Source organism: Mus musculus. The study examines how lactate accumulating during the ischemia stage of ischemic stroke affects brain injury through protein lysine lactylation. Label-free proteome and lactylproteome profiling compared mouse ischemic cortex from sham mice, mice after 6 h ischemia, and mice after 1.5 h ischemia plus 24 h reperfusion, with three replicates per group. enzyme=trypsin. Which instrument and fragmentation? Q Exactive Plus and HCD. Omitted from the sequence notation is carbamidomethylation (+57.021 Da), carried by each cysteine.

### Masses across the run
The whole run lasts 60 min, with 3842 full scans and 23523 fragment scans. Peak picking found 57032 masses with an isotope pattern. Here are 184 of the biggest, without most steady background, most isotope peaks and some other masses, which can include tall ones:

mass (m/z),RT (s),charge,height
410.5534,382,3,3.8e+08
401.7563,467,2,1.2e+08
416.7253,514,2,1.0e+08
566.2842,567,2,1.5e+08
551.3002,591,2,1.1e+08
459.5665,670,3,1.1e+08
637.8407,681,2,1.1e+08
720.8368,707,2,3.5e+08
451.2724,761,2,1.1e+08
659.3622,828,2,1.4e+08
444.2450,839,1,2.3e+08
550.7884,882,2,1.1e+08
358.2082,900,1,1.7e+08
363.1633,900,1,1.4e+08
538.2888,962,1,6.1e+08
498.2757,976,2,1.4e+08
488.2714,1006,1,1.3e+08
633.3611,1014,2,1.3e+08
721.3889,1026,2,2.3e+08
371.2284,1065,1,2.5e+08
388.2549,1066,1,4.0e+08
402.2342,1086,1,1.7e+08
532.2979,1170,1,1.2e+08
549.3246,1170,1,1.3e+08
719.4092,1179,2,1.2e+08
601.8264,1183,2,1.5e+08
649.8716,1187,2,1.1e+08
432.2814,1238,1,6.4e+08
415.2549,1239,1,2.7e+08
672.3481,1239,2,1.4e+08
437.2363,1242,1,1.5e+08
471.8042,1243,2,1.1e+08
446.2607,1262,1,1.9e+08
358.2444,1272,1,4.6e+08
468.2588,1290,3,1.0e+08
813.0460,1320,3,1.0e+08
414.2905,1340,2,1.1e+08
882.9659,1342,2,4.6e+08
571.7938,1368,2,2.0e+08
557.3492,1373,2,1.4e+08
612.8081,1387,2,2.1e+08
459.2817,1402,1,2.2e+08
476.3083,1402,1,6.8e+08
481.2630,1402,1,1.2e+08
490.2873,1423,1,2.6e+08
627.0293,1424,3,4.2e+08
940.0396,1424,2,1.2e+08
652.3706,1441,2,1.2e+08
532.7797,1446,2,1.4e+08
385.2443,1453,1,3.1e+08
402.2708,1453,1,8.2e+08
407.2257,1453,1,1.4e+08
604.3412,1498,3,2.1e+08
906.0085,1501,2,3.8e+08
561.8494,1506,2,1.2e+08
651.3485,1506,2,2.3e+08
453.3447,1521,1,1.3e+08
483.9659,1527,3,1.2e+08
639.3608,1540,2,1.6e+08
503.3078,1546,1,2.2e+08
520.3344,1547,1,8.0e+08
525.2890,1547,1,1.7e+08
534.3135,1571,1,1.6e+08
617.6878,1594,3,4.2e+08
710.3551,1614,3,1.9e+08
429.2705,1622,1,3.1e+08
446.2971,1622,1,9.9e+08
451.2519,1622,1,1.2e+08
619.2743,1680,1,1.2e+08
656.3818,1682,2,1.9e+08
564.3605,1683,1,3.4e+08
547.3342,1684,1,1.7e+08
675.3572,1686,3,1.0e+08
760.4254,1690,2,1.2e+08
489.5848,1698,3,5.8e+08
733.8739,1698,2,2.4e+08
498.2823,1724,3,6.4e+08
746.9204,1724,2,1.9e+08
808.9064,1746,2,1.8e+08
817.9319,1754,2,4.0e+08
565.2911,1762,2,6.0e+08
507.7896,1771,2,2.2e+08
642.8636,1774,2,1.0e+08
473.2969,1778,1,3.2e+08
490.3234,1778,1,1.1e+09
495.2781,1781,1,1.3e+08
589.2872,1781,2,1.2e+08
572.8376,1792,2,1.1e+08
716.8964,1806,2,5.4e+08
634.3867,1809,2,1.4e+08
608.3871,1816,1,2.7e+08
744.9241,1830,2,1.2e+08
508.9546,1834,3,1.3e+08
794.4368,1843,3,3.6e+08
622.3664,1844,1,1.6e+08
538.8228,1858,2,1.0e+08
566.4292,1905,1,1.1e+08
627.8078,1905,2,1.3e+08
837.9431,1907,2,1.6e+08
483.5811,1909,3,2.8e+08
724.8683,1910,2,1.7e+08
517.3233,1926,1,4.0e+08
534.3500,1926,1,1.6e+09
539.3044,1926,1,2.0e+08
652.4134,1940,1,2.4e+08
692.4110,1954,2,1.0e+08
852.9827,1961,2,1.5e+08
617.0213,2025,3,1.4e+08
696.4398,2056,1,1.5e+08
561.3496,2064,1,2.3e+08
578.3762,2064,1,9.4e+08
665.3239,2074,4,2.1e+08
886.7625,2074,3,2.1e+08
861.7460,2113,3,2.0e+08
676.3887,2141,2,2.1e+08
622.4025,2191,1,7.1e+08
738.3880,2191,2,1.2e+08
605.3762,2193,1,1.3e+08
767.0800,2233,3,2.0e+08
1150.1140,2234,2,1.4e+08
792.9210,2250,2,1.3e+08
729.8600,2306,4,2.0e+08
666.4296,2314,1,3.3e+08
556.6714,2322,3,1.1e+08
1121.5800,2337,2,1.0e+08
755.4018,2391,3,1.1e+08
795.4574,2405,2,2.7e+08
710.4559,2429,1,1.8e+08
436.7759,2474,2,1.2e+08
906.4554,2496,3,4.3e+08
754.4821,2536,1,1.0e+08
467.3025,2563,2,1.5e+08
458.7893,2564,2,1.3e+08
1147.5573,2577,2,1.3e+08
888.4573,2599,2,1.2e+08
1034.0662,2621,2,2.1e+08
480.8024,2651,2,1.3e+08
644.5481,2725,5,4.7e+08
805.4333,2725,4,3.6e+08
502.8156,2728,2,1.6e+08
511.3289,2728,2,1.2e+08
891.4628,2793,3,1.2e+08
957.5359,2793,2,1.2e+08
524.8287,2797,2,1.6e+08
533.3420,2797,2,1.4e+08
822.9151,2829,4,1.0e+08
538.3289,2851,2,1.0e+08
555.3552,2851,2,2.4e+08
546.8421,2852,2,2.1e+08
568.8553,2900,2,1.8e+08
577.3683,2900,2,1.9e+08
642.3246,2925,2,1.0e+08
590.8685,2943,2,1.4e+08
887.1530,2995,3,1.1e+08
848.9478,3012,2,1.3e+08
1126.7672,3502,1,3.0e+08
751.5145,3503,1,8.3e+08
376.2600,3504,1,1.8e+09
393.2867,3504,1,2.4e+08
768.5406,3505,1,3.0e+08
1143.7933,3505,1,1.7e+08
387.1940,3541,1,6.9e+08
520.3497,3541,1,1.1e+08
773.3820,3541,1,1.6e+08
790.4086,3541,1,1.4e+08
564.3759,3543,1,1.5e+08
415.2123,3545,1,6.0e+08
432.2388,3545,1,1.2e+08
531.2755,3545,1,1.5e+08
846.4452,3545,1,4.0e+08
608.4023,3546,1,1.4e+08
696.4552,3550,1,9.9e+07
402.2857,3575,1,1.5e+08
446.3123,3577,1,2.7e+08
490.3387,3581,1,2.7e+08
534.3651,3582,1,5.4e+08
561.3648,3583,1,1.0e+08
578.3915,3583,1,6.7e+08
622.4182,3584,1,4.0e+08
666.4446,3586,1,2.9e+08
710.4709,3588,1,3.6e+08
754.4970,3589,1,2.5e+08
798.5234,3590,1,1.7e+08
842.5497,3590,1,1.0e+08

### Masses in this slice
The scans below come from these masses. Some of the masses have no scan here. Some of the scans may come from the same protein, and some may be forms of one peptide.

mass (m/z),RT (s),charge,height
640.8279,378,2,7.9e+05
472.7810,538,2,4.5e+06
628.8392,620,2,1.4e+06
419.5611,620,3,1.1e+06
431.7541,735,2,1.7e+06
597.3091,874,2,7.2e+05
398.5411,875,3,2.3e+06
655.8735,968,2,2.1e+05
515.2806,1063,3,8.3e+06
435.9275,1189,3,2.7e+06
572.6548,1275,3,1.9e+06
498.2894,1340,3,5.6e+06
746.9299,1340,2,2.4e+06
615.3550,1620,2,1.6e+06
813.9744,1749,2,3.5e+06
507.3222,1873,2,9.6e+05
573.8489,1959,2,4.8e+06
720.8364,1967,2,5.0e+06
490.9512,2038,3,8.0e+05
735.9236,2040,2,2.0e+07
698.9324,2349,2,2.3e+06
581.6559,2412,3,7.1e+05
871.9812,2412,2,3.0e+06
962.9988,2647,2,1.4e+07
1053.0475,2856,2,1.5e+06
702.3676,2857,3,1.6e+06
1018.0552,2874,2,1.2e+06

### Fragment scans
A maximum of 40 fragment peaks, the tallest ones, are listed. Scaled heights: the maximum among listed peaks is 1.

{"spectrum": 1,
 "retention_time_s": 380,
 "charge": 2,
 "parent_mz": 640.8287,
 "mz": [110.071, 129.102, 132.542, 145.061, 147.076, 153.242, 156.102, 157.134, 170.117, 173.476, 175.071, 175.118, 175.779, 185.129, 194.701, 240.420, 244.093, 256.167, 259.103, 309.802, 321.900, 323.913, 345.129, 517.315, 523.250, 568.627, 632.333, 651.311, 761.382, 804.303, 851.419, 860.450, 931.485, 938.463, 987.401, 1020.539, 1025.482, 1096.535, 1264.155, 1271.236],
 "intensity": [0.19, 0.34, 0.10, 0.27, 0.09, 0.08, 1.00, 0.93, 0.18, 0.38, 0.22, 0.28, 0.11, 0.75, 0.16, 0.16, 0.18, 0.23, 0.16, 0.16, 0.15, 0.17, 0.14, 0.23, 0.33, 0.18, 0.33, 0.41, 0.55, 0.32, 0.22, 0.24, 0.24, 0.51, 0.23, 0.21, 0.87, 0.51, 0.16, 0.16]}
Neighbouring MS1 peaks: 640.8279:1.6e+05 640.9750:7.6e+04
Matches:
* ALASSK[Lactyl]QSSSSR (0.90)
Peaks accounted for:
- 175.118: y(1)
- 523.250: y(5)
- 651.311: y(6)
- 851.419: y(7)
- 938.463: y(8)
- 1025.482: y(9)
- 1096.535: y(10)
- 185.129: b(2)
- 256.167: b(3)
- 157.134: a(2)
- 147.076: int SS-CO
- 175.071: int SS

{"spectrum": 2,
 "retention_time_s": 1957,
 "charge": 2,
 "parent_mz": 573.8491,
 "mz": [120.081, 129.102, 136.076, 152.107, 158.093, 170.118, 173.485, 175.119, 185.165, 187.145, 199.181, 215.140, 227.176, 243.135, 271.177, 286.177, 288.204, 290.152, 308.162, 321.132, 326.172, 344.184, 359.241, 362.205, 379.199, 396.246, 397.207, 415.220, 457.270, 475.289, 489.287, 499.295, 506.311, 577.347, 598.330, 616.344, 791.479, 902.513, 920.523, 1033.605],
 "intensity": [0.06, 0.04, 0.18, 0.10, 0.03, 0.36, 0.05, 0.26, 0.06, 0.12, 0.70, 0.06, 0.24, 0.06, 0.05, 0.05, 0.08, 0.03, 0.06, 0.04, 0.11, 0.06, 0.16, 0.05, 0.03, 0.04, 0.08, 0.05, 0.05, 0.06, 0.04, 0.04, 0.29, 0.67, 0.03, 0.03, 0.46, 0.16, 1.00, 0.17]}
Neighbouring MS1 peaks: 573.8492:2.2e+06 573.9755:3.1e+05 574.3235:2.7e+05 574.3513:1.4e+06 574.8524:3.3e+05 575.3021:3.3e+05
Matches:
* LLEK[hydroxyisobutyryl]AFAIR (0.90)
Peaks accounted for:
- 175.119: y(1)
- 288.204: y(2)
- 359.241: y(3)
- 506.311: y(4)
- 577.347: y(5)
- 791.479: y(6)
- 396.246: y(6)(2+)
- 920.523: y(7)
- 1033.605: y(8)
- 227.176: b(2)
- 158.093: y(1)-NH3
- 271.177: y(2)-NH3
- 489.287: y(4)-NH3
- 902.513: y(7)-H2O
- 199.181: a(2)
- 215.140: int LE-CO
- 243.135: int LE
- 286.177: int K[hydroxyisobutyryl]A
- 290.152: int AFA
- 326.172: int EK[hydroxyisobutyryl]-H2O
- 344.184: int EK[hydroxyisobutyryl]
- 397.207: int EK[hydroxyisobutyryl]A-H2O
- 415.220: int EK[hydroxyisobutyryl]A
- 457.270: int LEK[hydroxyisobutyryl]
- 120.081: F immonium

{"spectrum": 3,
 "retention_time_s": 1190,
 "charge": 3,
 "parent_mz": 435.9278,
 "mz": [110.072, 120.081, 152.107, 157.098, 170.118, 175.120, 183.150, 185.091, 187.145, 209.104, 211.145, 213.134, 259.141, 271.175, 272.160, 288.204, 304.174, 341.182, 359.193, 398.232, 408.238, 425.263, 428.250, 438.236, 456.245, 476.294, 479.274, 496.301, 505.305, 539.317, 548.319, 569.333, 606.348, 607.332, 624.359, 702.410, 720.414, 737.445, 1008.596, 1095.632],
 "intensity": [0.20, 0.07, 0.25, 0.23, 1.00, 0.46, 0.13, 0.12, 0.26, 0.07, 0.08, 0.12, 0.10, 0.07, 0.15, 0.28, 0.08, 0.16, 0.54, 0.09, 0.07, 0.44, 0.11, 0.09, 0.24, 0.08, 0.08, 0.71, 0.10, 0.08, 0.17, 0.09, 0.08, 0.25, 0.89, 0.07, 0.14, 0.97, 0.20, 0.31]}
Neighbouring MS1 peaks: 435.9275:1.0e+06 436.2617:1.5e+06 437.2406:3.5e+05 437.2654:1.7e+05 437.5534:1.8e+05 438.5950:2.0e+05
Matches:
* LPSGK[hydroxyisobutyryl]LQAHLR (0.90)
Peaks accounted for:
- 175.120: y(1)
- 288.204: y(2)
- 425.263: y(3)
- 213.134: y(3)(2+)
- 496.301: y(4)
- 624.359: y(5)
- 737.445: y(6)
- 476.294: y(7)(2+)
- 1008.596: y(8)
- 1095.632: y(9)
- 548.319: y(9)(2+)
- 398.232: y(10)(3+)
- 211.145: b(2)
- 569.333: b(5)
- 271.175: y(2)-NH3
- 408.238: y(3)-NH3
- 479.274: y(4)-NH3
- 607.332: y(5)-NH3
- 304.174: y(5)-NH3(2+)
- 720.414: y(6)-NH3
- 539.317: y(9)-H2O(2+)
- 183.150: a(2)
- 157.098: int PS-CO
- 185.091: int PS
- 209.104: int AH
- 272.160: int GK[hydroxyisobutyryl]
- 341.182: int SGK[hydroxyisobutyryl]-H2O
- 359.193: int SGK[hydroxyisobutyryl]
- 456.245: int PSGK[hydroxyisobutyryl]
- 110.072: H immonium

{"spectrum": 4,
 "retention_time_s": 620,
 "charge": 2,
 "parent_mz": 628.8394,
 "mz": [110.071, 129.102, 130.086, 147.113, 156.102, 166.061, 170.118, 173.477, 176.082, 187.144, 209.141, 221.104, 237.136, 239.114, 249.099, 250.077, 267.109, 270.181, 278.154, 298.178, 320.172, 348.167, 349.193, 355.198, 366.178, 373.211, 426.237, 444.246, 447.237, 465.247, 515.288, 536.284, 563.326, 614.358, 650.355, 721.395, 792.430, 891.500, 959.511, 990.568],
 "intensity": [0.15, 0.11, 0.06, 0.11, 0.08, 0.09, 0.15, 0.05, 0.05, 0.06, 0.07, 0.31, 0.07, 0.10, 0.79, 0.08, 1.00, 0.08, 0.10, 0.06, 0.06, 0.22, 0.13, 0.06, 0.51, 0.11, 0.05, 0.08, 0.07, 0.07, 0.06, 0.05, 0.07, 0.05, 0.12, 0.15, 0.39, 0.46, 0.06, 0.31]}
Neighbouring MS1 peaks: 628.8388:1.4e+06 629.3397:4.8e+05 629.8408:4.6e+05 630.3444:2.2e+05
Matches:
* EHVVAASK[hydroxyisobutyryl]AMK (0.90)
Peaks accounted for:
- 147.113: y(1)
- 278.154: y(2)
- 349.193: y(3)
- 563.326: y(4)
- 650.355: y(5)
- 721.395: y(6)
- 792.430: y(7)
- 891.500: y(8)
- 990.568: y(9)
- 267.109: b(2)
- 366.178: b(3)
- 465.247: b(4)
- 536.284: b(5)
- 129.102: y(1)-H2O
- 130.086: y(1)-NH3
- 249.099: b(2)-H2O
- 348.167: b(3)-H2O
- 447.237: b(4)-H2O
- 239.114: a(2)
- 209.141: int HV-CO
- 237.136: int HV
- 270.181: int VVA
- 355.198: int ASK[hydroxyisobutyryl]-H2O
- 373.211: int ASK[hydroxyisobutyryl]
- 444.246: int AASK[hydroxyisobutyryl]
- 110.071: H immonium

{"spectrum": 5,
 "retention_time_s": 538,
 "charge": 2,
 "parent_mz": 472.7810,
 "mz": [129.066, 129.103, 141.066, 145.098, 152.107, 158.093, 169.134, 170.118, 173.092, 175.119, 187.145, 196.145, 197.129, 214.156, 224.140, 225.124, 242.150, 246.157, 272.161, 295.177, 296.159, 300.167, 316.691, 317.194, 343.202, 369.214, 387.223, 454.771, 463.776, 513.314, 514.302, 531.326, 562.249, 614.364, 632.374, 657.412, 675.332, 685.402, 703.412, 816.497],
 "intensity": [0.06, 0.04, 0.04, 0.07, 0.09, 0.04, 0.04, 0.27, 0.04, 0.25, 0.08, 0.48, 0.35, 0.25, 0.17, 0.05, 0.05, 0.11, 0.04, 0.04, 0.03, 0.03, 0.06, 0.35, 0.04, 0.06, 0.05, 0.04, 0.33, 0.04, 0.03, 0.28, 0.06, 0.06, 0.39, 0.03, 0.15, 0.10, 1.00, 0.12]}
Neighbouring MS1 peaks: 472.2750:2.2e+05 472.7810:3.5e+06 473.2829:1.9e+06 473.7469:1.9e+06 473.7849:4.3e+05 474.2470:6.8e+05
Matches:
* QLATK[hydroxyisobutyryl]AAR (0.90)
Peaks accounted for:
- 175.119: y(1)
- 246.157: y(2)
- 317.194: y(3)
- 531.326: y(4)
- 632.374: y(5)
- 316.691: y(5)(2+)
- 703.412: y(6)
- 816.497: y(7)
- 242.150: b(2)
- 158.093: y(1)-NH3
- 300.167: y(3)-NH3
- 513.314: y(4)-H2O
- 514.302: y(4)-NH3
- 614.364: y(5)-H2O
- 685.402: y(6)-H2O
- 343.202: y(6)-H2O(2+)
- 224.140: b(2)-H2O
- 225.124: b(2)-NH3
- 295.177: b(3)-H2O
- 296.159: b(3)-NH3
- 214.156: a(2)
- 463.776: precursor-H2O(2+)
- 145.098: int AT-CO
- 173.092: int AT
- 369.214: int ATK[hydroxyisobutyryl]-H2O
- 387.223: int ATK[hydroxyisobutyryl]

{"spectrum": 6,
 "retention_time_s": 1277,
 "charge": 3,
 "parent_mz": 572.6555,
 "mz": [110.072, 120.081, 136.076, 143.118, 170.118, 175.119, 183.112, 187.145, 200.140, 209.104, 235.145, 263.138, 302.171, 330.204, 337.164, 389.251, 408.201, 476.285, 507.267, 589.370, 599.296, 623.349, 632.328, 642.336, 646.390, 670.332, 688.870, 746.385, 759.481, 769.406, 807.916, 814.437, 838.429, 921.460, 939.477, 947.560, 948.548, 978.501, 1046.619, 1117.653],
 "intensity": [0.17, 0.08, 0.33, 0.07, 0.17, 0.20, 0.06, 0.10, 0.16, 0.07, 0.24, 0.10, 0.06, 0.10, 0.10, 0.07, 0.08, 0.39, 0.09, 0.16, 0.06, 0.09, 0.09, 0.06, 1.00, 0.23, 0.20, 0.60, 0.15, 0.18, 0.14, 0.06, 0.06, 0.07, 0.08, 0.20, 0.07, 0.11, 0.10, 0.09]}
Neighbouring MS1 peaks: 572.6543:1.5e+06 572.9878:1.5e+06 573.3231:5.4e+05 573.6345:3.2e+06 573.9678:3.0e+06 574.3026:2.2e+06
Matches:
* VYAQHAVSTLGISK[hydroxyisobutyryl]R (0.90)
Peaks accounted for:
- 175.119: y(1)
- 389.251: y(2)
- 476.285: y(3)
- 589.370: y(4)
- 646.390: y(5)
- 759.481: y(6)
- 947.560: y(8)
- 1046.619: y(9)
- 1117.653: y(10)
- 263.138: b(2)
- 599.296: b(5)
- 670.332: b(6)
- 769.406: b(7)
- 838.429: b(8)-H2O
- 939.477: b(9)-H2O
- 235.145: a(2)
- 642.336: a(6)
- 209.104: int HA
- 302.171: int SK[hydroxyisobutyryl]
- 337.164: int AQH
- 408.201: int AQHA
- 110.072: H immonium
- 136.076: Y immonium

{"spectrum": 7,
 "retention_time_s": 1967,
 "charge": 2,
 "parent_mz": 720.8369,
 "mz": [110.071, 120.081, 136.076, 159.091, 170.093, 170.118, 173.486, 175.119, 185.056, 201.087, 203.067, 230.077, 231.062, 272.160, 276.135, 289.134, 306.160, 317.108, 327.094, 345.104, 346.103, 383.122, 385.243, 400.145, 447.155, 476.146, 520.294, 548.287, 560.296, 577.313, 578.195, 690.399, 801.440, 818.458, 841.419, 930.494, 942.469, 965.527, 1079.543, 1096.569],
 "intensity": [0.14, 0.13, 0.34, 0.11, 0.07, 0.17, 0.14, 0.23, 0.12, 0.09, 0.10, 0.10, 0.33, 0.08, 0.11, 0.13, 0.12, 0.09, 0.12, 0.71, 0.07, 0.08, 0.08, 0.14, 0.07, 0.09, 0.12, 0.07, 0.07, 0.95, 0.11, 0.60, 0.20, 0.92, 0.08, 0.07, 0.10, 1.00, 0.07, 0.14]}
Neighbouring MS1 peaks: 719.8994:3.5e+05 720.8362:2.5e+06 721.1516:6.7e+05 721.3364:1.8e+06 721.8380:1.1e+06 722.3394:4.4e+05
Matches:
* DDNMFQIGK[hydroxyisobutyryl]MR (0.90)
Peaks accounted for:
- 175.119: y(1)
- 306.160: y(2)
- 520.294: y(3)
- 577.313: y(4)
- 690.399: y(5)
- 818.458: y(6)
- 965.527: y(7)
- 1096.569: y(8)
- 231.062: b(2)
- 345.104: b(3)
- 476.146: b(4)
- 289.134: y(2)-NH3
- 1079.543: y(8)-NH3
- 327.094: b(3)-H2O
- 203.067: a(2)
- 317.108: a(3)
- 230.077: int DN
- 272.160: int GK[hydroxyisobutyryl]
- 276.135: int FQ
- 385.243: int IGK[hydroxyisobutyryl]
- 120.081: F immonium

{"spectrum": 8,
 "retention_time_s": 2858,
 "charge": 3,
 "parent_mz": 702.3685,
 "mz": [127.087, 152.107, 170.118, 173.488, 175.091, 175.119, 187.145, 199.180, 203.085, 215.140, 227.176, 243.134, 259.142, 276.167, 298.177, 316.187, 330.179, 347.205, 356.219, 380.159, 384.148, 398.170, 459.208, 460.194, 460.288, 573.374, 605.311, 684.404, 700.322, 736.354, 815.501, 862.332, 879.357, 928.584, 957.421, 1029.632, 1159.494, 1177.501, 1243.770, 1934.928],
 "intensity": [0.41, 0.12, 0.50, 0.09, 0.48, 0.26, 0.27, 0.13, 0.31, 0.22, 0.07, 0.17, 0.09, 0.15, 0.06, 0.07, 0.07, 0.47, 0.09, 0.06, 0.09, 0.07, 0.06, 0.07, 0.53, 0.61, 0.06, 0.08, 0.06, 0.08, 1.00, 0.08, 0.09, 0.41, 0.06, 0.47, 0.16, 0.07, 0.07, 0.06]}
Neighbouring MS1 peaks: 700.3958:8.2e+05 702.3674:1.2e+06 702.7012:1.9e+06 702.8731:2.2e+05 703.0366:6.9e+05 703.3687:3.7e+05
Matches:
* AMEGAGTDEK[hydroxyisobutyryl]TLIEILATR (0.90)
Peaks accounted for:
- 175.119: y(1)
- 276.167: y(2)
- 347.205: y(3)
- 460.288: y(4)
- 573.374: y(5)
- 815.501: y(7)
- 928.584: y(8)
- 1029.632: y(9)
- 1243.770: y(10)
- 203.085: b(2)
- 862.332: b(9)
- 1177.501: b(11)
- 259.142: y(2)-NH3
- 330.179: y(3)-NH3
- 684.404: y(6)-H2O
- 1159.494: b(11)-H2O
- 175.091: a(2)
- 187.145: int TL-CO
- 199.180: int LI-CO
- 215.140: int TL
- 227.176: int LI
- 243.134: int IE
- 298.177: int K[hydroxyisobutyryl]T-H2O
- 316.187: int K[hydroxyisobutyryl]T
- 356.219: int LIE
- 459.208: int DEK[hydroxyisobutyryl]

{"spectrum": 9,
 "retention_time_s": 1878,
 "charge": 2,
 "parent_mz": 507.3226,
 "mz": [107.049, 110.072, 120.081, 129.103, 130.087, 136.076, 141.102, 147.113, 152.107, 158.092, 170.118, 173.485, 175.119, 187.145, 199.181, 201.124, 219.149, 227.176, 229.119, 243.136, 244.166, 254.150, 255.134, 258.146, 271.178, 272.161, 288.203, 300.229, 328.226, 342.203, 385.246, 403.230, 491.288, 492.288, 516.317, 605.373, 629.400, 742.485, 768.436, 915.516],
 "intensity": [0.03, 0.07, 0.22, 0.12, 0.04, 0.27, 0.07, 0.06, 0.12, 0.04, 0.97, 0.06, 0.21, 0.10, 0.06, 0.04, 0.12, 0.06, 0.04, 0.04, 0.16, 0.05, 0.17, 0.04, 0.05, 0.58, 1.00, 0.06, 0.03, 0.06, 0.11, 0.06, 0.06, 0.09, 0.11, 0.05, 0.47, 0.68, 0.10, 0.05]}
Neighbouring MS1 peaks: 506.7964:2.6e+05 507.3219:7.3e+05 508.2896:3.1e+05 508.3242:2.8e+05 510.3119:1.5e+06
Matches:
* GK[hydroxyisobutyryl]ILIDIR (0.90)
Peaks accounted for:
- 175.119: y(1)
- 288.203: y(2)
- 403.230: y(3)
- 516.317: y(4)
- 629.400: y(5)
- 742.485: y(6)
- 272.161: b(2)
- 385.246: b(3)
- 158.092: y(1)-NH3
- 271.178: y(2)-NH3
- 254.150: b(2)-H2O
- 255.134: b(2)-NH3
- 244.166: a(2)
- 199.181: int IL-CO
- 201.124: int ID-CO
- 227.176: int IL
- 229.119: int ID
- 300.229: int K[hydroxyisobutyryl]I-CO
- 328.226: int K[hydroxyisobutyryl]I
- 342.203: int LID

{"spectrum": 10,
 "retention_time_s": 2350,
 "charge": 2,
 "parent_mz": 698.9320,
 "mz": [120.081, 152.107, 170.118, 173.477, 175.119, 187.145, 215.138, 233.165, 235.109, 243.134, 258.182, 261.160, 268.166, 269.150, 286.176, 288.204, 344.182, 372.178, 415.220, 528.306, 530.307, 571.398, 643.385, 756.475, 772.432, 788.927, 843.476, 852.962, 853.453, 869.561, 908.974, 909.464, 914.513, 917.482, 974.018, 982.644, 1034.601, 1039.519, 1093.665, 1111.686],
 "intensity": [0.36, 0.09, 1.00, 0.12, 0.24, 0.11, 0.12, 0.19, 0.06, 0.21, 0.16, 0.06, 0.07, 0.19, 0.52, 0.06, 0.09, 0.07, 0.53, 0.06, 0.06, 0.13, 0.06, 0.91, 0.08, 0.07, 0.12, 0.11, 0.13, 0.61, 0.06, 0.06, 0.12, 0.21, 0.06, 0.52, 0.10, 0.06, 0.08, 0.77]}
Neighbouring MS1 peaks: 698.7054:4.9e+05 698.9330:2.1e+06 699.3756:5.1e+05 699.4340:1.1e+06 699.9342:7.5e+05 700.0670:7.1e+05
Matches:
* AK[hydroxyisobutyryl]ELLGQGLLLR (0.90)
Peaks accounted for:
- 175.119: y(1)
- 288.204: y(2)
- 571.398: y(5)
- 756.475: y(7)
- 869.561: y(8)
- 982.644: y(9)
- 1111.686: y(10)
- 286.176: b(2)
- 415.220: b(3)
- 528.306: b(4)
- 1093.665: y(10)-H2O
- 268.166: b(2)-H2O
- 269.150: b(2)-NH3
- 258.182: a(2)
- 215.138: int EL-CO
- 243.134: int EL
- 344.182: int K[hydroxyisobutyryl]E

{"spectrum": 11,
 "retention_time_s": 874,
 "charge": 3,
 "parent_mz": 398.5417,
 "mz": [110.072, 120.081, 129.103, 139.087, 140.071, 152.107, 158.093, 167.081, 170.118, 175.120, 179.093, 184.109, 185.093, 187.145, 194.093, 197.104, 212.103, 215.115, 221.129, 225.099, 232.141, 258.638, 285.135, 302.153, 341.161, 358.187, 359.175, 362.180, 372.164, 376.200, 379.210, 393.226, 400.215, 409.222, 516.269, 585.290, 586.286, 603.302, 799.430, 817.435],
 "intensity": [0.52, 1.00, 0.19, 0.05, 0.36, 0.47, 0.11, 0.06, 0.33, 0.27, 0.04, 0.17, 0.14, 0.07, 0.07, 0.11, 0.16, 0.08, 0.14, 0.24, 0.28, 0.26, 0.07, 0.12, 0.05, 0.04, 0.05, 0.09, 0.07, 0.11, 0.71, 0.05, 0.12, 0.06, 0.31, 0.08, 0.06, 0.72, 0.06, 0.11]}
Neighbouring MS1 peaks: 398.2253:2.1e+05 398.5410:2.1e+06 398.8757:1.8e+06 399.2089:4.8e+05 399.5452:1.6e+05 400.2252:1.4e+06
Matches:
* QTFK[hydroxyisobutyryl]SHFGR (0.90)
Peaks accounted for:
- 175.120: y(1)
- 232.141: y(2)
- 379.210: y(3)
- 516.269: y(4)
- 258.638: y(4)(2+)
- 603.302: y(5)
- 302.153: y(5)(2+)
- 817.435: y(6)
- 409.222: y(6)(2+)
- 158.093: y(1)-NH3
- 215.115: y(2)-NH3
- 362.180: y(3)-NH3
- 585.290: y(5)-H2O
- 799.430: y(6)-H2O
- 400.215: y(6)-H2O(2+)
- 212.103: b(2)-H2O
- 359.175: b(3)-H2O
- 197.104: int SH-CO
- 225.099: int SH
- 285.135: int HF
- 110.072: H immonium
- 120.081: F immonium

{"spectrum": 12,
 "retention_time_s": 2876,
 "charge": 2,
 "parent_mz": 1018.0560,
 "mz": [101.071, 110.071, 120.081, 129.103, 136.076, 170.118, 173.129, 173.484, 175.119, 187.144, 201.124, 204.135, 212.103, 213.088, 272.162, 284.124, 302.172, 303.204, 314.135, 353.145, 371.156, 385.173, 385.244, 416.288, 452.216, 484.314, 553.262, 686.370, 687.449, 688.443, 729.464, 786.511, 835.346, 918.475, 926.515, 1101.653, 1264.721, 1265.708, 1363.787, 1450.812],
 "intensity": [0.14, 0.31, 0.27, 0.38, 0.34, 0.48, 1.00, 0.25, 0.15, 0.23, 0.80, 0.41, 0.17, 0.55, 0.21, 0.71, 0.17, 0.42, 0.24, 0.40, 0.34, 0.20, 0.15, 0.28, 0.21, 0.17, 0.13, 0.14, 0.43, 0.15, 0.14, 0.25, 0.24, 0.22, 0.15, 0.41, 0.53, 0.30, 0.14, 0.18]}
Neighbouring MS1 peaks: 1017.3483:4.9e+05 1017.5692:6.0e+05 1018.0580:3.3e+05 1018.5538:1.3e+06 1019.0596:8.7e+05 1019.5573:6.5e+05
Matches:
* TVTPDASVYSDIVGK[hydroxyisobutyryl]IVGK (0.90)
Peaks accounted for:
- 204.135: y(2)
- 303.204: y(3)
- 416.288: y(4)
- 687.449: y(6)
- 786.511: y(7)
- 1101.653: y(10)
- 1264.721: y(11)
- 1363.787: y(12)
- 1450.812: y(13)
- 201.124: b(2)
- 302.172: b(3)
- 129.103: y(1)-H2O
- 173.129: a(2)
- 213.088: int PD
- 272.162: int GK[hydroxyisobutyryl]
- 284.124: int PDA
- 314.135: int TPD
- 371.156: int PDAS
- 385.173: int TPDA
- 385.244: int GK[hydroxyisobutyryl]I
- 484.314: int IVGK[hydroxyisobutyryl]
- 136.076: Y immonium

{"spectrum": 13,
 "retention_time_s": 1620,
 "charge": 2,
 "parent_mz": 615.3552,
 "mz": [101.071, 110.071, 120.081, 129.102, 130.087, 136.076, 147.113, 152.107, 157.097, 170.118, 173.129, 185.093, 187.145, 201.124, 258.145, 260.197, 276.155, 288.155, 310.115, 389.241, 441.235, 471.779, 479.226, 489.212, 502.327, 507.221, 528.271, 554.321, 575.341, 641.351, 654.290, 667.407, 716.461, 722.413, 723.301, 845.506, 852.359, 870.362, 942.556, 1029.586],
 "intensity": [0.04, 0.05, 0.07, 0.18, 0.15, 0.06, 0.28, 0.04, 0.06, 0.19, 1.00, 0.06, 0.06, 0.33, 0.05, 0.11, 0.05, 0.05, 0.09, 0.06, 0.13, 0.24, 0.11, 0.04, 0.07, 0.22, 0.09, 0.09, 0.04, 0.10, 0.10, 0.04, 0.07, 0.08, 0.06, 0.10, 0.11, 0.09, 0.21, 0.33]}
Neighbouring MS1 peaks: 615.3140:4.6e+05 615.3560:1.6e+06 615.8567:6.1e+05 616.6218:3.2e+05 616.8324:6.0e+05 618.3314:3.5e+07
Matches:
* TVSPEK[hydroxyisobutyryl]LLEK (0.90)
Peaks accounted for:
- 147.113: y(1)
- 276.155: y(2)
- 389.241: y(3)
- 502.327: y(4)
- 716.461: y(5)
- 845.506: y(6)
- 942.556: y(7)
- 471.779: y(7)(2+)
- 1029.586: y(8)
- 201.124: b(2)
- 288.155: b(3)
- 129.102: y(1)-H2O
- 130.087: y(1)-NH3
- 258.145: y(2)-H2O
- 173.129: a(2)
- 157.097: int SP-CO
- 185.093: int SP
- 441.235: int PEK[hydroxyisobutyryl]
- 528.271: int SPEK[hydroxyisobutyryl]
- 554.321: int PEK[hydroxyisobutyryl]L
- 667.407: int PEK[hydroxyisobutyryl]LL

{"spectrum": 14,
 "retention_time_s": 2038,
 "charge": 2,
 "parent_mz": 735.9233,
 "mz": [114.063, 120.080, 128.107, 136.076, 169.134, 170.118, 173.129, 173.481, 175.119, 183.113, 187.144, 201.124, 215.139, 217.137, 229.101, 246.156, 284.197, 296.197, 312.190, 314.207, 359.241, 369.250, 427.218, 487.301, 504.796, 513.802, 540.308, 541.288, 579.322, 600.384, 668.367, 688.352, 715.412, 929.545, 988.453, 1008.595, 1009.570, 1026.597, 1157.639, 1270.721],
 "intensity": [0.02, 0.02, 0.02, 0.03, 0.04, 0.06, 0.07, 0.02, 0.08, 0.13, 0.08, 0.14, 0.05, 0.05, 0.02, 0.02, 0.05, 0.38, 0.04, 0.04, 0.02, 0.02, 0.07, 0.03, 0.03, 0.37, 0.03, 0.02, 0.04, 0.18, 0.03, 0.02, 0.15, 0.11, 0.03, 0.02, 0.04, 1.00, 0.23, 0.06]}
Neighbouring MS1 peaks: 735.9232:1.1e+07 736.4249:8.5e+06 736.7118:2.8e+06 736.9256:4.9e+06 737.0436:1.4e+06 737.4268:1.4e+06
Matches:
* VTIMPK[hydroxyisobutyryl]DIQLAR (0.90)
Peaks accounted for:
- 175.119: y(1)
- 246.156: y(2)
- 359.241: y(3)
- 487.301: y(4)
- 600.384: y(5)
- 715.412: y(6)
- 929.545: y(7)
- 1026.597: y(8)
- 513.802: y(8)(2+)
- 1157.639: y(9)
- 579.322: y(9)(2+)
- 1270.721: y(10)
- 201.124: b(2)
- 314.207: b(3)
- 1008.595: y(8)-H2O
- 1009.570: y(8)-NH3
- 504.796: y(8)-H2O(2+)
- 183.113: b(2)-H2O
- 296.197: b(3)-H2O
- 173.129: a(2)
- 187.144: int TI-CO
- 215.139: int TI
- 229.101: int MP
- 284.197: int PK[hydroxyisobutyryl]-CO
- 312.190: int PK[hydroxyisobutyryl]
- 427.218: int PK[hydroxyisobutyryl]D
- 668.367: int PK[hydroxyisobutyryl]DIQ

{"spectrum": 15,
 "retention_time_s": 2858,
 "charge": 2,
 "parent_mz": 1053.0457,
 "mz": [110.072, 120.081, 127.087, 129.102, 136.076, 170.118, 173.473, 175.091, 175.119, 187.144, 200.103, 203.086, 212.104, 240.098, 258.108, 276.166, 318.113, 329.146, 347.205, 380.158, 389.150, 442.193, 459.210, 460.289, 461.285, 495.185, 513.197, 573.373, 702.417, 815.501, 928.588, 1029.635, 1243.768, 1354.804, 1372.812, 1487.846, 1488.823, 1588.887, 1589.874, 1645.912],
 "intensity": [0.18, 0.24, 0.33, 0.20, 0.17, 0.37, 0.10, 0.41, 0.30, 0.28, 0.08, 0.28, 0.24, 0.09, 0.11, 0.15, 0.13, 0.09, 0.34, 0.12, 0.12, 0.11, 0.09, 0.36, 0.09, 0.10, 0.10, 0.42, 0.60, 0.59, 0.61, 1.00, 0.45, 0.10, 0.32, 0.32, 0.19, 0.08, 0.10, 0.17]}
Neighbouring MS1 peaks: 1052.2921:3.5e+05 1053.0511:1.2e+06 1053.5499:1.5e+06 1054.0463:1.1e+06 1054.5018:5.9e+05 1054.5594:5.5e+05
The same neutral mass as scan 8, at another charge and at about the same time. The peaks in common include that scan's y(2), y(3), y(4), y(5), y(7), y(8), y(9) and y(10).
Matches:
* AMEGAGTDEK[hydroxyisobutyryl]TLIEILATR (0.90)
Peaks accounted for:
- 175.119: y(1)
- 276.166: y(2)
- 347.205: y(3)
- 460.289: y(4)
- 573.373: y(5)
- 702.417: y(6)
- 815.501: y(7)
- 928.588: y(8)
- 1029.635: y(9)
- 1243.768: y(10)
- 1372.812: y(11)
- 1487.846: y(12)
- 1588.887: y(13)
- 1645.912: y(14)
- 203.086: b(2)
- 389.150: b(4)
- 1354.804: y(11)-H2O
- 175.091: a(2)
- 240.098: int EGA-H2O
- 258.108: int EGA
- 318.113: int MEG
- 459.210: int DEK[hydroxyisobutyryl]

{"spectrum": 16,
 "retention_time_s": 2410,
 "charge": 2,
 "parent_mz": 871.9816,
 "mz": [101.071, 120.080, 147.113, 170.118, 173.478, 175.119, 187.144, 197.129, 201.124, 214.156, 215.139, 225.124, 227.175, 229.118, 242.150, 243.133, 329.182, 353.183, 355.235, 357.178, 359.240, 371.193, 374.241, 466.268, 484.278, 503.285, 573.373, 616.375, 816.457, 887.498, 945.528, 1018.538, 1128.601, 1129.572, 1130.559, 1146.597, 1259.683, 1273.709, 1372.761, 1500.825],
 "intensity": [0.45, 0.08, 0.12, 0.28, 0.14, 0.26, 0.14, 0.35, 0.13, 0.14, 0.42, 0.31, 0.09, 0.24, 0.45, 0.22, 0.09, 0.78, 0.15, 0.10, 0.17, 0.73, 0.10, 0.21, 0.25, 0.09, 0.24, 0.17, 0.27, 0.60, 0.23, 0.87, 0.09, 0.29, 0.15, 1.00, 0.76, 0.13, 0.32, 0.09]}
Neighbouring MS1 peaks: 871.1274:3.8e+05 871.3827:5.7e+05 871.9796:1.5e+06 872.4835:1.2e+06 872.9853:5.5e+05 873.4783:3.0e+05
Matches:
* EIQLLQMANEK[hydroxyisobutyryl]ALR (0.90)
Peaks accounted for:
- 175.119: y(1)
- 359.240: y(3)
- 573.373: y(4)
- 816.457: y(6)
- 887.498: y(7)
- 1018.538: y(8)
- 1146.597: y(9)
- 1259.683: y(10)
- 1372.761: y(11)
- 1500.825: y(12)
- 243.133: b(2)
- 371.193: b(3)
- 484.278: b(4)
- 1129.572: y(9)-NH3
- 225.124: b(2)-H2O
- 353.183: b(3)-H2O
- 466.268: b(4)-H2O
- 215.139: a(2)
- 214.156: int IQ-CO
- 227.175: int LL
- 242.150: int IQ
- 355.235: int IQL
- 101.071: Q immonium

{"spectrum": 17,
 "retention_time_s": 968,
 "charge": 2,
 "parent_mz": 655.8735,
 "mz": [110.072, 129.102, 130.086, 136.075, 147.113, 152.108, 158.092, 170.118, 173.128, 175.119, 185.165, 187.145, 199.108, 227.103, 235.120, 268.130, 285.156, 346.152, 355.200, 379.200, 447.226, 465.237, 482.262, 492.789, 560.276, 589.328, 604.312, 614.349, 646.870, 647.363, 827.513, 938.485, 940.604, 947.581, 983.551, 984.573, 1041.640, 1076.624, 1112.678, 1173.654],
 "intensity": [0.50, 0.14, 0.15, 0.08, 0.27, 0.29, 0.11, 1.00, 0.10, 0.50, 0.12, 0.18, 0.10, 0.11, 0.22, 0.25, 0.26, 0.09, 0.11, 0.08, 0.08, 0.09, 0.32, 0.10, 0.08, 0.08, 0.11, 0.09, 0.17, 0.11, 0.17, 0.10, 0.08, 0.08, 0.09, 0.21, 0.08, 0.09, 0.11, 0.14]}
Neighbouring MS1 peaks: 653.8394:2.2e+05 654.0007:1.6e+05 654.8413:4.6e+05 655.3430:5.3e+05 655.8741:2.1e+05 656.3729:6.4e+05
Matches:
* HPELTK[hydroxyisobutyryl]ATSLK (0.40)
* anything else (0.60)
Peaks accounted for:
- 147.113: y(1)
- 947.581: y(8)
- 1076.624: y(9)
- 235.120: b(2)
- 129.102: y(1)-H2O
- 130.086: y(1)-NH3
- 346.152: b(3)-H2O
- 646.870: precursor-H2O(2+)
- 647.363: precursor-NH3(2+)
- 110.072: H immonium

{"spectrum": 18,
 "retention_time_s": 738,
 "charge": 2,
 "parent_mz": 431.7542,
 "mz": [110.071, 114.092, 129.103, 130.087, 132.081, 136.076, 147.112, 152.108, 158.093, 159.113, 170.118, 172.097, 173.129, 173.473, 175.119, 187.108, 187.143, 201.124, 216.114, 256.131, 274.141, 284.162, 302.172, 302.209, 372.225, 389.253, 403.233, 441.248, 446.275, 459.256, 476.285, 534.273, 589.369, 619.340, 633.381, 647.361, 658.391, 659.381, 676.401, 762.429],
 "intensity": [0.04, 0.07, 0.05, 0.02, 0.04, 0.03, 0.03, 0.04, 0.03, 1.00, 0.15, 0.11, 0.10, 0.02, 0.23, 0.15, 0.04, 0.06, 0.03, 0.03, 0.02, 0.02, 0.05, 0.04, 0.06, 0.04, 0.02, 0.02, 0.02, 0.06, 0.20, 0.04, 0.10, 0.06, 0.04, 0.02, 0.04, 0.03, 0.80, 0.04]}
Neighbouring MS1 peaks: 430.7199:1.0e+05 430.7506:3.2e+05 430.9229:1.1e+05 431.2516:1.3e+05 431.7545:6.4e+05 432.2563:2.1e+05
Matches:
* SVSLSK[hydroxyisobutyryl]R (0.90)
Peaks accounted for:
- 175.119: y(1)
- 389.253: y(2)
- 476.285: y(3)
- 589.369: y(4)
- 676.401: y(5)
- 187.108: b(2)
- 274.141: b(3)
- 158.093: y(1)-NH3
- 372.225: y(2)-NH3
- 459.256: y(3)-NH3
- 658.391: y(5)-H2O
- 256.131: b(3)-H2O
- 159.113: a(2)
- 173.129: int SL-CO
- 201.124: int SL
- 284.162: int SK[hydroxyisobutyryl]-H2O
- 302.172: int SK[hydroxyisobutyryl]

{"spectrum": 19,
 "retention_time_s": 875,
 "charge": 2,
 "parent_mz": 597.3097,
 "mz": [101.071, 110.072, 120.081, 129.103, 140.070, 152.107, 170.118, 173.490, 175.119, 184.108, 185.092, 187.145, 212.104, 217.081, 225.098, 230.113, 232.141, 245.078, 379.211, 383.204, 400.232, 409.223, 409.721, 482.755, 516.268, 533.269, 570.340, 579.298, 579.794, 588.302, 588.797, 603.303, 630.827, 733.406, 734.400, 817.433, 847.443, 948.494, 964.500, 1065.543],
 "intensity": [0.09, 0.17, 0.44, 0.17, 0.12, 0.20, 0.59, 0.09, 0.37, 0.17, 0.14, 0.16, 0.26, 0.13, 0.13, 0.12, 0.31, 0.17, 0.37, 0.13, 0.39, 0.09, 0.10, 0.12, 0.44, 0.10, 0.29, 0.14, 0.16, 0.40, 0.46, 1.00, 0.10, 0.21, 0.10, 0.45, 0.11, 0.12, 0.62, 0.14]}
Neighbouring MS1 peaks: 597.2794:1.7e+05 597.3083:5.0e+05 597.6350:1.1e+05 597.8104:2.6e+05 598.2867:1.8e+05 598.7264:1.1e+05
The same neutral mass as scan 11, at another charge and at about the same time. Recurring here: that scan's y(1), y(2), y(3), y(4), y(5), y(6) and y(6)(2+).
Matches:
* QTFK[hydroxyisobutyryl]SHFGR (0.90)
Peaks accounted for:
- 175.119: y(1)
- 232.141: y(2)
- 379.211: y(3)
- 516.268: y(4)
- 603.303: y(5)
- 817.433: y(6)
- 409.223: y(6)(2+)
- 964.500: y(7)
- 482.755: y(7)(2+)
- 1065.543: y(8)
- 230.113: b(2)
- 212.104: b(2)-H2O
- 101.071: a(1)
- 588.302: precursor-H2O(2+)
- 588.797: precursor-NH3(2+)
- 225.098: int SH
- 110.072: H immonium
- 120.081: F immonium
- 409.721: y(6)(2+) iso1

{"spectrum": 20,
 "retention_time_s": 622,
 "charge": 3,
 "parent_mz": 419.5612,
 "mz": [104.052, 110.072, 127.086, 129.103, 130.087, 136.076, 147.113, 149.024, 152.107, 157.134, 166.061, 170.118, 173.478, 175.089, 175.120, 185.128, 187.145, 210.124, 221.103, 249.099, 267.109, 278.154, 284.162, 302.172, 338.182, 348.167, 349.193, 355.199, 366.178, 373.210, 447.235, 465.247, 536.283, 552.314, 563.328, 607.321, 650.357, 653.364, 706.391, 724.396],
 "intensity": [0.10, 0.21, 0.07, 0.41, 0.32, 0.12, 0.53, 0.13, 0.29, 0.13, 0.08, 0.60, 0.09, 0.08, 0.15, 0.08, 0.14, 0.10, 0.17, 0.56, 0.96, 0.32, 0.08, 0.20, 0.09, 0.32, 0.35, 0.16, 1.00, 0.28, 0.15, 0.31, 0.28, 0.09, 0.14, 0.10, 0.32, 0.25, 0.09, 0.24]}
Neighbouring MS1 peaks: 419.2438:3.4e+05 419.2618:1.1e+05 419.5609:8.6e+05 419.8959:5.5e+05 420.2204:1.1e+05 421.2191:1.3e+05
Same neutral mass as scan 4, in a different charge state and at about the same time. Recurring here: scan 4's b(3), b(4), b(5), y(1), y(2), y(3), y(4) and y(5).
Matches:
* EHVVAASK[hydroxyisobutyryl]AMK (0.90)
Peaks accounted for:
- 147.113: y(1)
- 278.154: y(2)
- 349.193: y(3)
- 563.328: y(4)
- 650.357: y(5)
- 267.109: b(2)
- 366.178: b(3)
- 465.247: b(4)
- 536.283: b(5)
- 607.321: b(6)
- 129.103: y(1)-H2O
- 130.087: y(1)-NH3
- 249.099: b(2)-H2O
- 348.167: b(3)-H2O
- 447.235: b(4)-H2O
- 338.182: a(3)
- 284.162: int SK[hydroxyisobutyryl]-H2O
- 302.172: int SK[hydroxyisobutyryl]
- 355.199: int ASK[hydroxyisobutyryl]-H2O
- 373.210: int ASK[hydroxyisobutyryl]
- 104.052: M immonium
- 110.072: H immonium

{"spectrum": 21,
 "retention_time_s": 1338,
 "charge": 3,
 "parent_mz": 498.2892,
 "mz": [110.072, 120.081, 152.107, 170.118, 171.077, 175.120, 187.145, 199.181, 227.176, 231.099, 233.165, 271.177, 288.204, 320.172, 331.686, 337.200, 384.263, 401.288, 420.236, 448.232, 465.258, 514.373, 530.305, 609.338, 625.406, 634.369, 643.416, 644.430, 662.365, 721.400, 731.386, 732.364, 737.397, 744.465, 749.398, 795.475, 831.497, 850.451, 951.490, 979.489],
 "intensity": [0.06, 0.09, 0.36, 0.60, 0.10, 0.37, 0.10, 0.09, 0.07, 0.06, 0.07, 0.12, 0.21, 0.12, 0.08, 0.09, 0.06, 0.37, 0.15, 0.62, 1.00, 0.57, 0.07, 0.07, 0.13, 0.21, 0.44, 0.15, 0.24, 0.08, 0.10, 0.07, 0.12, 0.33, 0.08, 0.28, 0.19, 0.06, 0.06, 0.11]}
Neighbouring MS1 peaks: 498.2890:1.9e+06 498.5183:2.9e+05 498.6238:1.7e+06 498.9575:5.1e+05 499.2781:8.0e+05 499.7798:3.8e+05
Matches:
* RYQK[hydroxyisobutyryl]STELLIR (0.90)
Peaks accounted for:
- 175.120: y(1)
- 288.204: y(2)
- 401.288: y(3)
- 514.373: y(4)
- 643.416: y(5)
- 744.465: y(6)
- 831.497: y(7)
- 320.172: b(2)
- 448.232: b(3)
- 662.365: b(4)
- 331.686: b(4)(2+)
- 749.398: b(5)
- 850.451: b(6)
- 979.489: b(7)
- 271.177: y(2)-NH3
- 384.263: y(3)-NH3
- 625.406: y(5)-H2O
- 731.386: b(5)-H2O
- 732.364: b(5)-NH3
- 420.236: a(3)
- 634.369: a(4)
- 721.400: a(5)
- 951.490: a(7)
- 199.181: int LL-CO
- 227.176: int LL
- 231.099: int TE

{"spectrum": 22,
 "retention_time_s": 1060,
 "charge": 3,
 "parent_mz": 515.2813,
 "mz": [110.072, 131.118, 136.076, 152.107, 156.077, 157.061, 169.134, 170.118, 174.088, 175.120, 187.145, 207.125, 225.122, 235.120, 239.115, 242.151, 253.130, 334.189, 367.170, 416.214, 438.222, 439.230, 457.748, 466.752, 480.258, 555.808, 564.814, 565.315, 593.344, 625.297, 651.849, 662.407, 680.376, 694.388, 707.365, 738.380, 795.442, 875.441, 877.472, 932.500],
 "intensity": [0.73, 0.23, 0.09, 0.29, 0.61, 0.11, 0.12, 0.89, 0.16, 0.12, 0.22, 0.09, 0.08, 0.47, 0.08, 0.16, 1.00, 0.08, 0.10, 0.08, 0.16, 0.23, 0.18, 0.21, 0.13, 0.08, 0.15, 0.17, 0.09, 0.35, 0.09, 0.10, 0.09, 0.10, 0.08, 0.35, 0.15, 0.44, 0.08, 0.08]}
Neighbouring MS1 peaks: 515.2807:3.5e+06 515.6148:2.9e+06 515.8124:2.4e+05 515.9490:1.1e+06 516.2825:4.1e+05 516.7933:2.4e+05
Matches:
* LQAAAK[hydroxyisobutyryl]HIADTYR (0.85)
* anything else (0.15)
Peaks accounted for:
- 175.120: y(1)
- 439.230: y(3)
- 625.297: y(5)
- 738.380: y(6)
- 875.441: y(7)
- 438.222: y(7)(2+)
- 651.849: y(11)(2+)
- 242.151: b(2)
- 707.365: y(12)-NH3(2+)
- 225.122: b(2)-NH3
- 110.072: H immonium
- 136.076: Y immonium

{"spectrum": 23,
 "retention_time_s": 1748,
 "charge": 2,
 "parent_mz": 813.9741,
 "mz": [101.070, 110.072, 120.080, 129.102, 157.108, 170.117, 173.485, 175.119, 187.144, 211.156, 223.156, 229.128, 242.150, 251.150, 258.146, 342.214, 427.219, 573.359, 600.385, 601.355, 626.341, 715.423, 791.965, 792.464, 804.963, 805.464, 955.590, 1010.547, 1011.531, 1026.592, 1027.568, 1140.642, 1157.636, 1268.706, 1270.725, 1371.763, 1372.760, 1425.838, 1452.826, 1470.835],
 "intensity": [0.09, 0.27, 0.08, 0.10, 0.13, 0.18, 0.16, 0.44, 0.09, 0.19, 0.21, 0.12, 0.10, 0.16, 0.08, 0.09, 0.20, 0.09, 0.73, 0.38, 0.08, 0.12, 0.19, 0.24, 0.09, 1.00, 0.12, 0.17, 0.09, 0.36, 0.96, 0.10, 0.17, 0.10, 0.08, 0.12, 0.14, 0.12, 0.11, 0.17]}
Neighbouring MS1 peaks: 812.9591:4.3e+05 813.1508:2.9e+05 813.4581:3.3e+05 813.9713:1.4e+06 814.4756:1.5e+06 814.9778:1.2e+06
Relative to scan 14, the neutral mass is about 156.10 Da heavier. Shared peaks include scan 14's y(1), y(5), y(6), y(8), y(9) and y(10).
Matches:
* RVTIMPK[hydroxyisobutyryl]DIQLAR (0.90)
Peaks accounted for:
- 175.119: y(1)
- 600.385: y(5)
- 715.423: y(6)
- 1026.592: y(8)
- 1157.636: y(9)
- 1270.725: y(10)
- 1371.763: y(11)
- 1470.835: y(12)
- 601.355: b(5)
- 1027.568: b(8)
- 1140.642: b(9)
- 1268.706: b(10)
- 1452.826: b(12)
- 157.108: y(1)-H2O
- 229.128: y(2)-NH3
- 342.214: y(3)-NH3
- 1010.547: b(8)-NH3
- 626.341: b(10)-NH3(2+)
- 573.359: a(5)
- 804.963: precursor-H2O(2+)
- 805.464: precursor-NH3(2+)
- 242.150: int IQ
- 427.219: int PK[hydroxyisobutyryl]D
- 101.070: Q immonium
- 1372.760: y(11) iso1

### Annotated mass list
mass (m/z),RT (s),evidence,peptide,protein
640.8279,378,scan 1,ALASSK[Lactyl]QSSSSR,Sub1
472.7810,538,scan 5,QLATK[hydroxyisobutyryl]AAR,H3-3a (or a close relative)
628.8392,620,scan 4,EHVVAASK[hydroxyisobutyryl]AMK,Eif3c
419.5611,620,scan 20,EHVVAASK[hydroxyisobutyryl]AMK,Eif3c
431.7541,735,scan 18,SVSLSK[hydroxyisobutyryl]R,Tbc1d24
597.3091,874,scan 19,QTFK[hydroxyisobutyryl]SHFGR,Anxa6
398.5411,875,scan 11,QTFK[hydroxyisobutyryl]SHFGR,Anxa6
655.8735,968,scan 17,HPELTK[hydroxyisobutyryl]ATSLK (only a guess),"Tbc1d24, if the peptide is right"
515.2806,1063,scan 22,LQAAAK[hydroxyisobutyryl]HIADTYR,Hsdl1
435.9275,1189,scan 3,LPSGK[hydroxyisobutyryl]LQAHLR,Mtx1
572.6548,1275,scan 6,VYAQHAVSTLGISK[hydroxyisobutyryl]R,Hsdl1
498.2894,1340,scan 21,RYQK[hydroxyisobutyryl]STELLIR,H3-3a (or a close relative)
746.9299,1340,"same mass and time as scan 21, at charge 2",RYQK[hydroxyisobutyryl]STELLIR,H3-3a (or a close relative)
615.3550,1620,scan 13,TVSPEK[hydroxyisobutyryl]LLEK,Tbc1d24
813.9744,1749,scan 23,RVTIMPK[hydroxyisobutyryl]DIQLAR,H3-3a (or a close relative)
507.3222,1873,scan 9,GK[hydroxyisobutyryl]ILIDIR,Sub1
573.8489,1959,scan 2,LLEK[hydroxyisobutyryl]AFAIR,Tbc1d24
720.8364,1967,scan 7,DDNMFQIGK[hydroxyisobutyryl]MR,Sub1
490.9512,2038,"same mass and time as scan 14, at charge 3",VTIMPK[hydroxyisobutyryl]DIQLAR,H3-3a (or a close relative)
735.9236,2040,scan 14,VTIMPK[hydroxyisobutyryl]DIQLAR,H3-3a (or a close relative)
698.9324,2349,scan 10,AK[hydroxyisobutyryl]ELLGQGLLLR,Eif3c
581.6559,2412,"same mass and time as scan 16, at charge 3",EIQLLQMANEK[hydroxyisobutyryl]ALR,Tbc1d24
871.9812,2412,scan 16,EIQLLQMANEK[hydroxyisobutyryl]ALR,Tbc1d24
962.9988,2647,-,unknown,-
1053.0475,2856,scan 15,AMEGAGTDEK[hydroxyisobutyryl]TLIEILATR,Anxa6
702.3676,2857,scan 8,AMEGAGTDEK[hydroxyisobutyryl]TLIEILATR,Anxa6
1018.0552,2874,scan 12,TVTPDASVYSDIVGK[hydroxyisobutyryl]IVGK,Tbc1d24

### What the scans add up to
- Scans 1, 7 and 9: 3 peptides of Activated RNA polymerase II transcriptional coactivator p15 (Sub1, P11031). These scans cover residues 48-70 and 79-86 of its 127 residues.
- Scans 2, 12, 13, 16 and 18: 5 peptides of TBC1 domain family member 24 (Tbc1d24, Q3UUG6). These scans cover residues 66-84, 279-293, 299-312 and 322-328 of its 561 residues. Scan 17 may belong here too.
- Scans 4, 10 and 20: 2 peptides of Eukaryotic translation initiation factor 3 subunit C (Eif3c, Q8R1B4). These scans cover residues 640-651 and 733-743 of its 911 residues.
- Scans 5, 14, 21 and 23: 4 peptides of Histone H3.3 (H3-3a, P84244). These scans cover residues 20-27, 54-64 and 117-129 of its 136 residues. Each could also come from a close relative.
- Scans 6 and 22: 2 peptides of Inactive hydroxysteroid dehydrogenase-like protein 1 (Hsdl1, Q8BTX9). These scans cover residues 104-116 and 274-288 of its 330 residues.
- Scans 8, 11, 15 and 19: 2 peptides of Annexin A6 (Anxa6, P14824). These scans cover residues 403-411 and 447-465 of its 673 residues.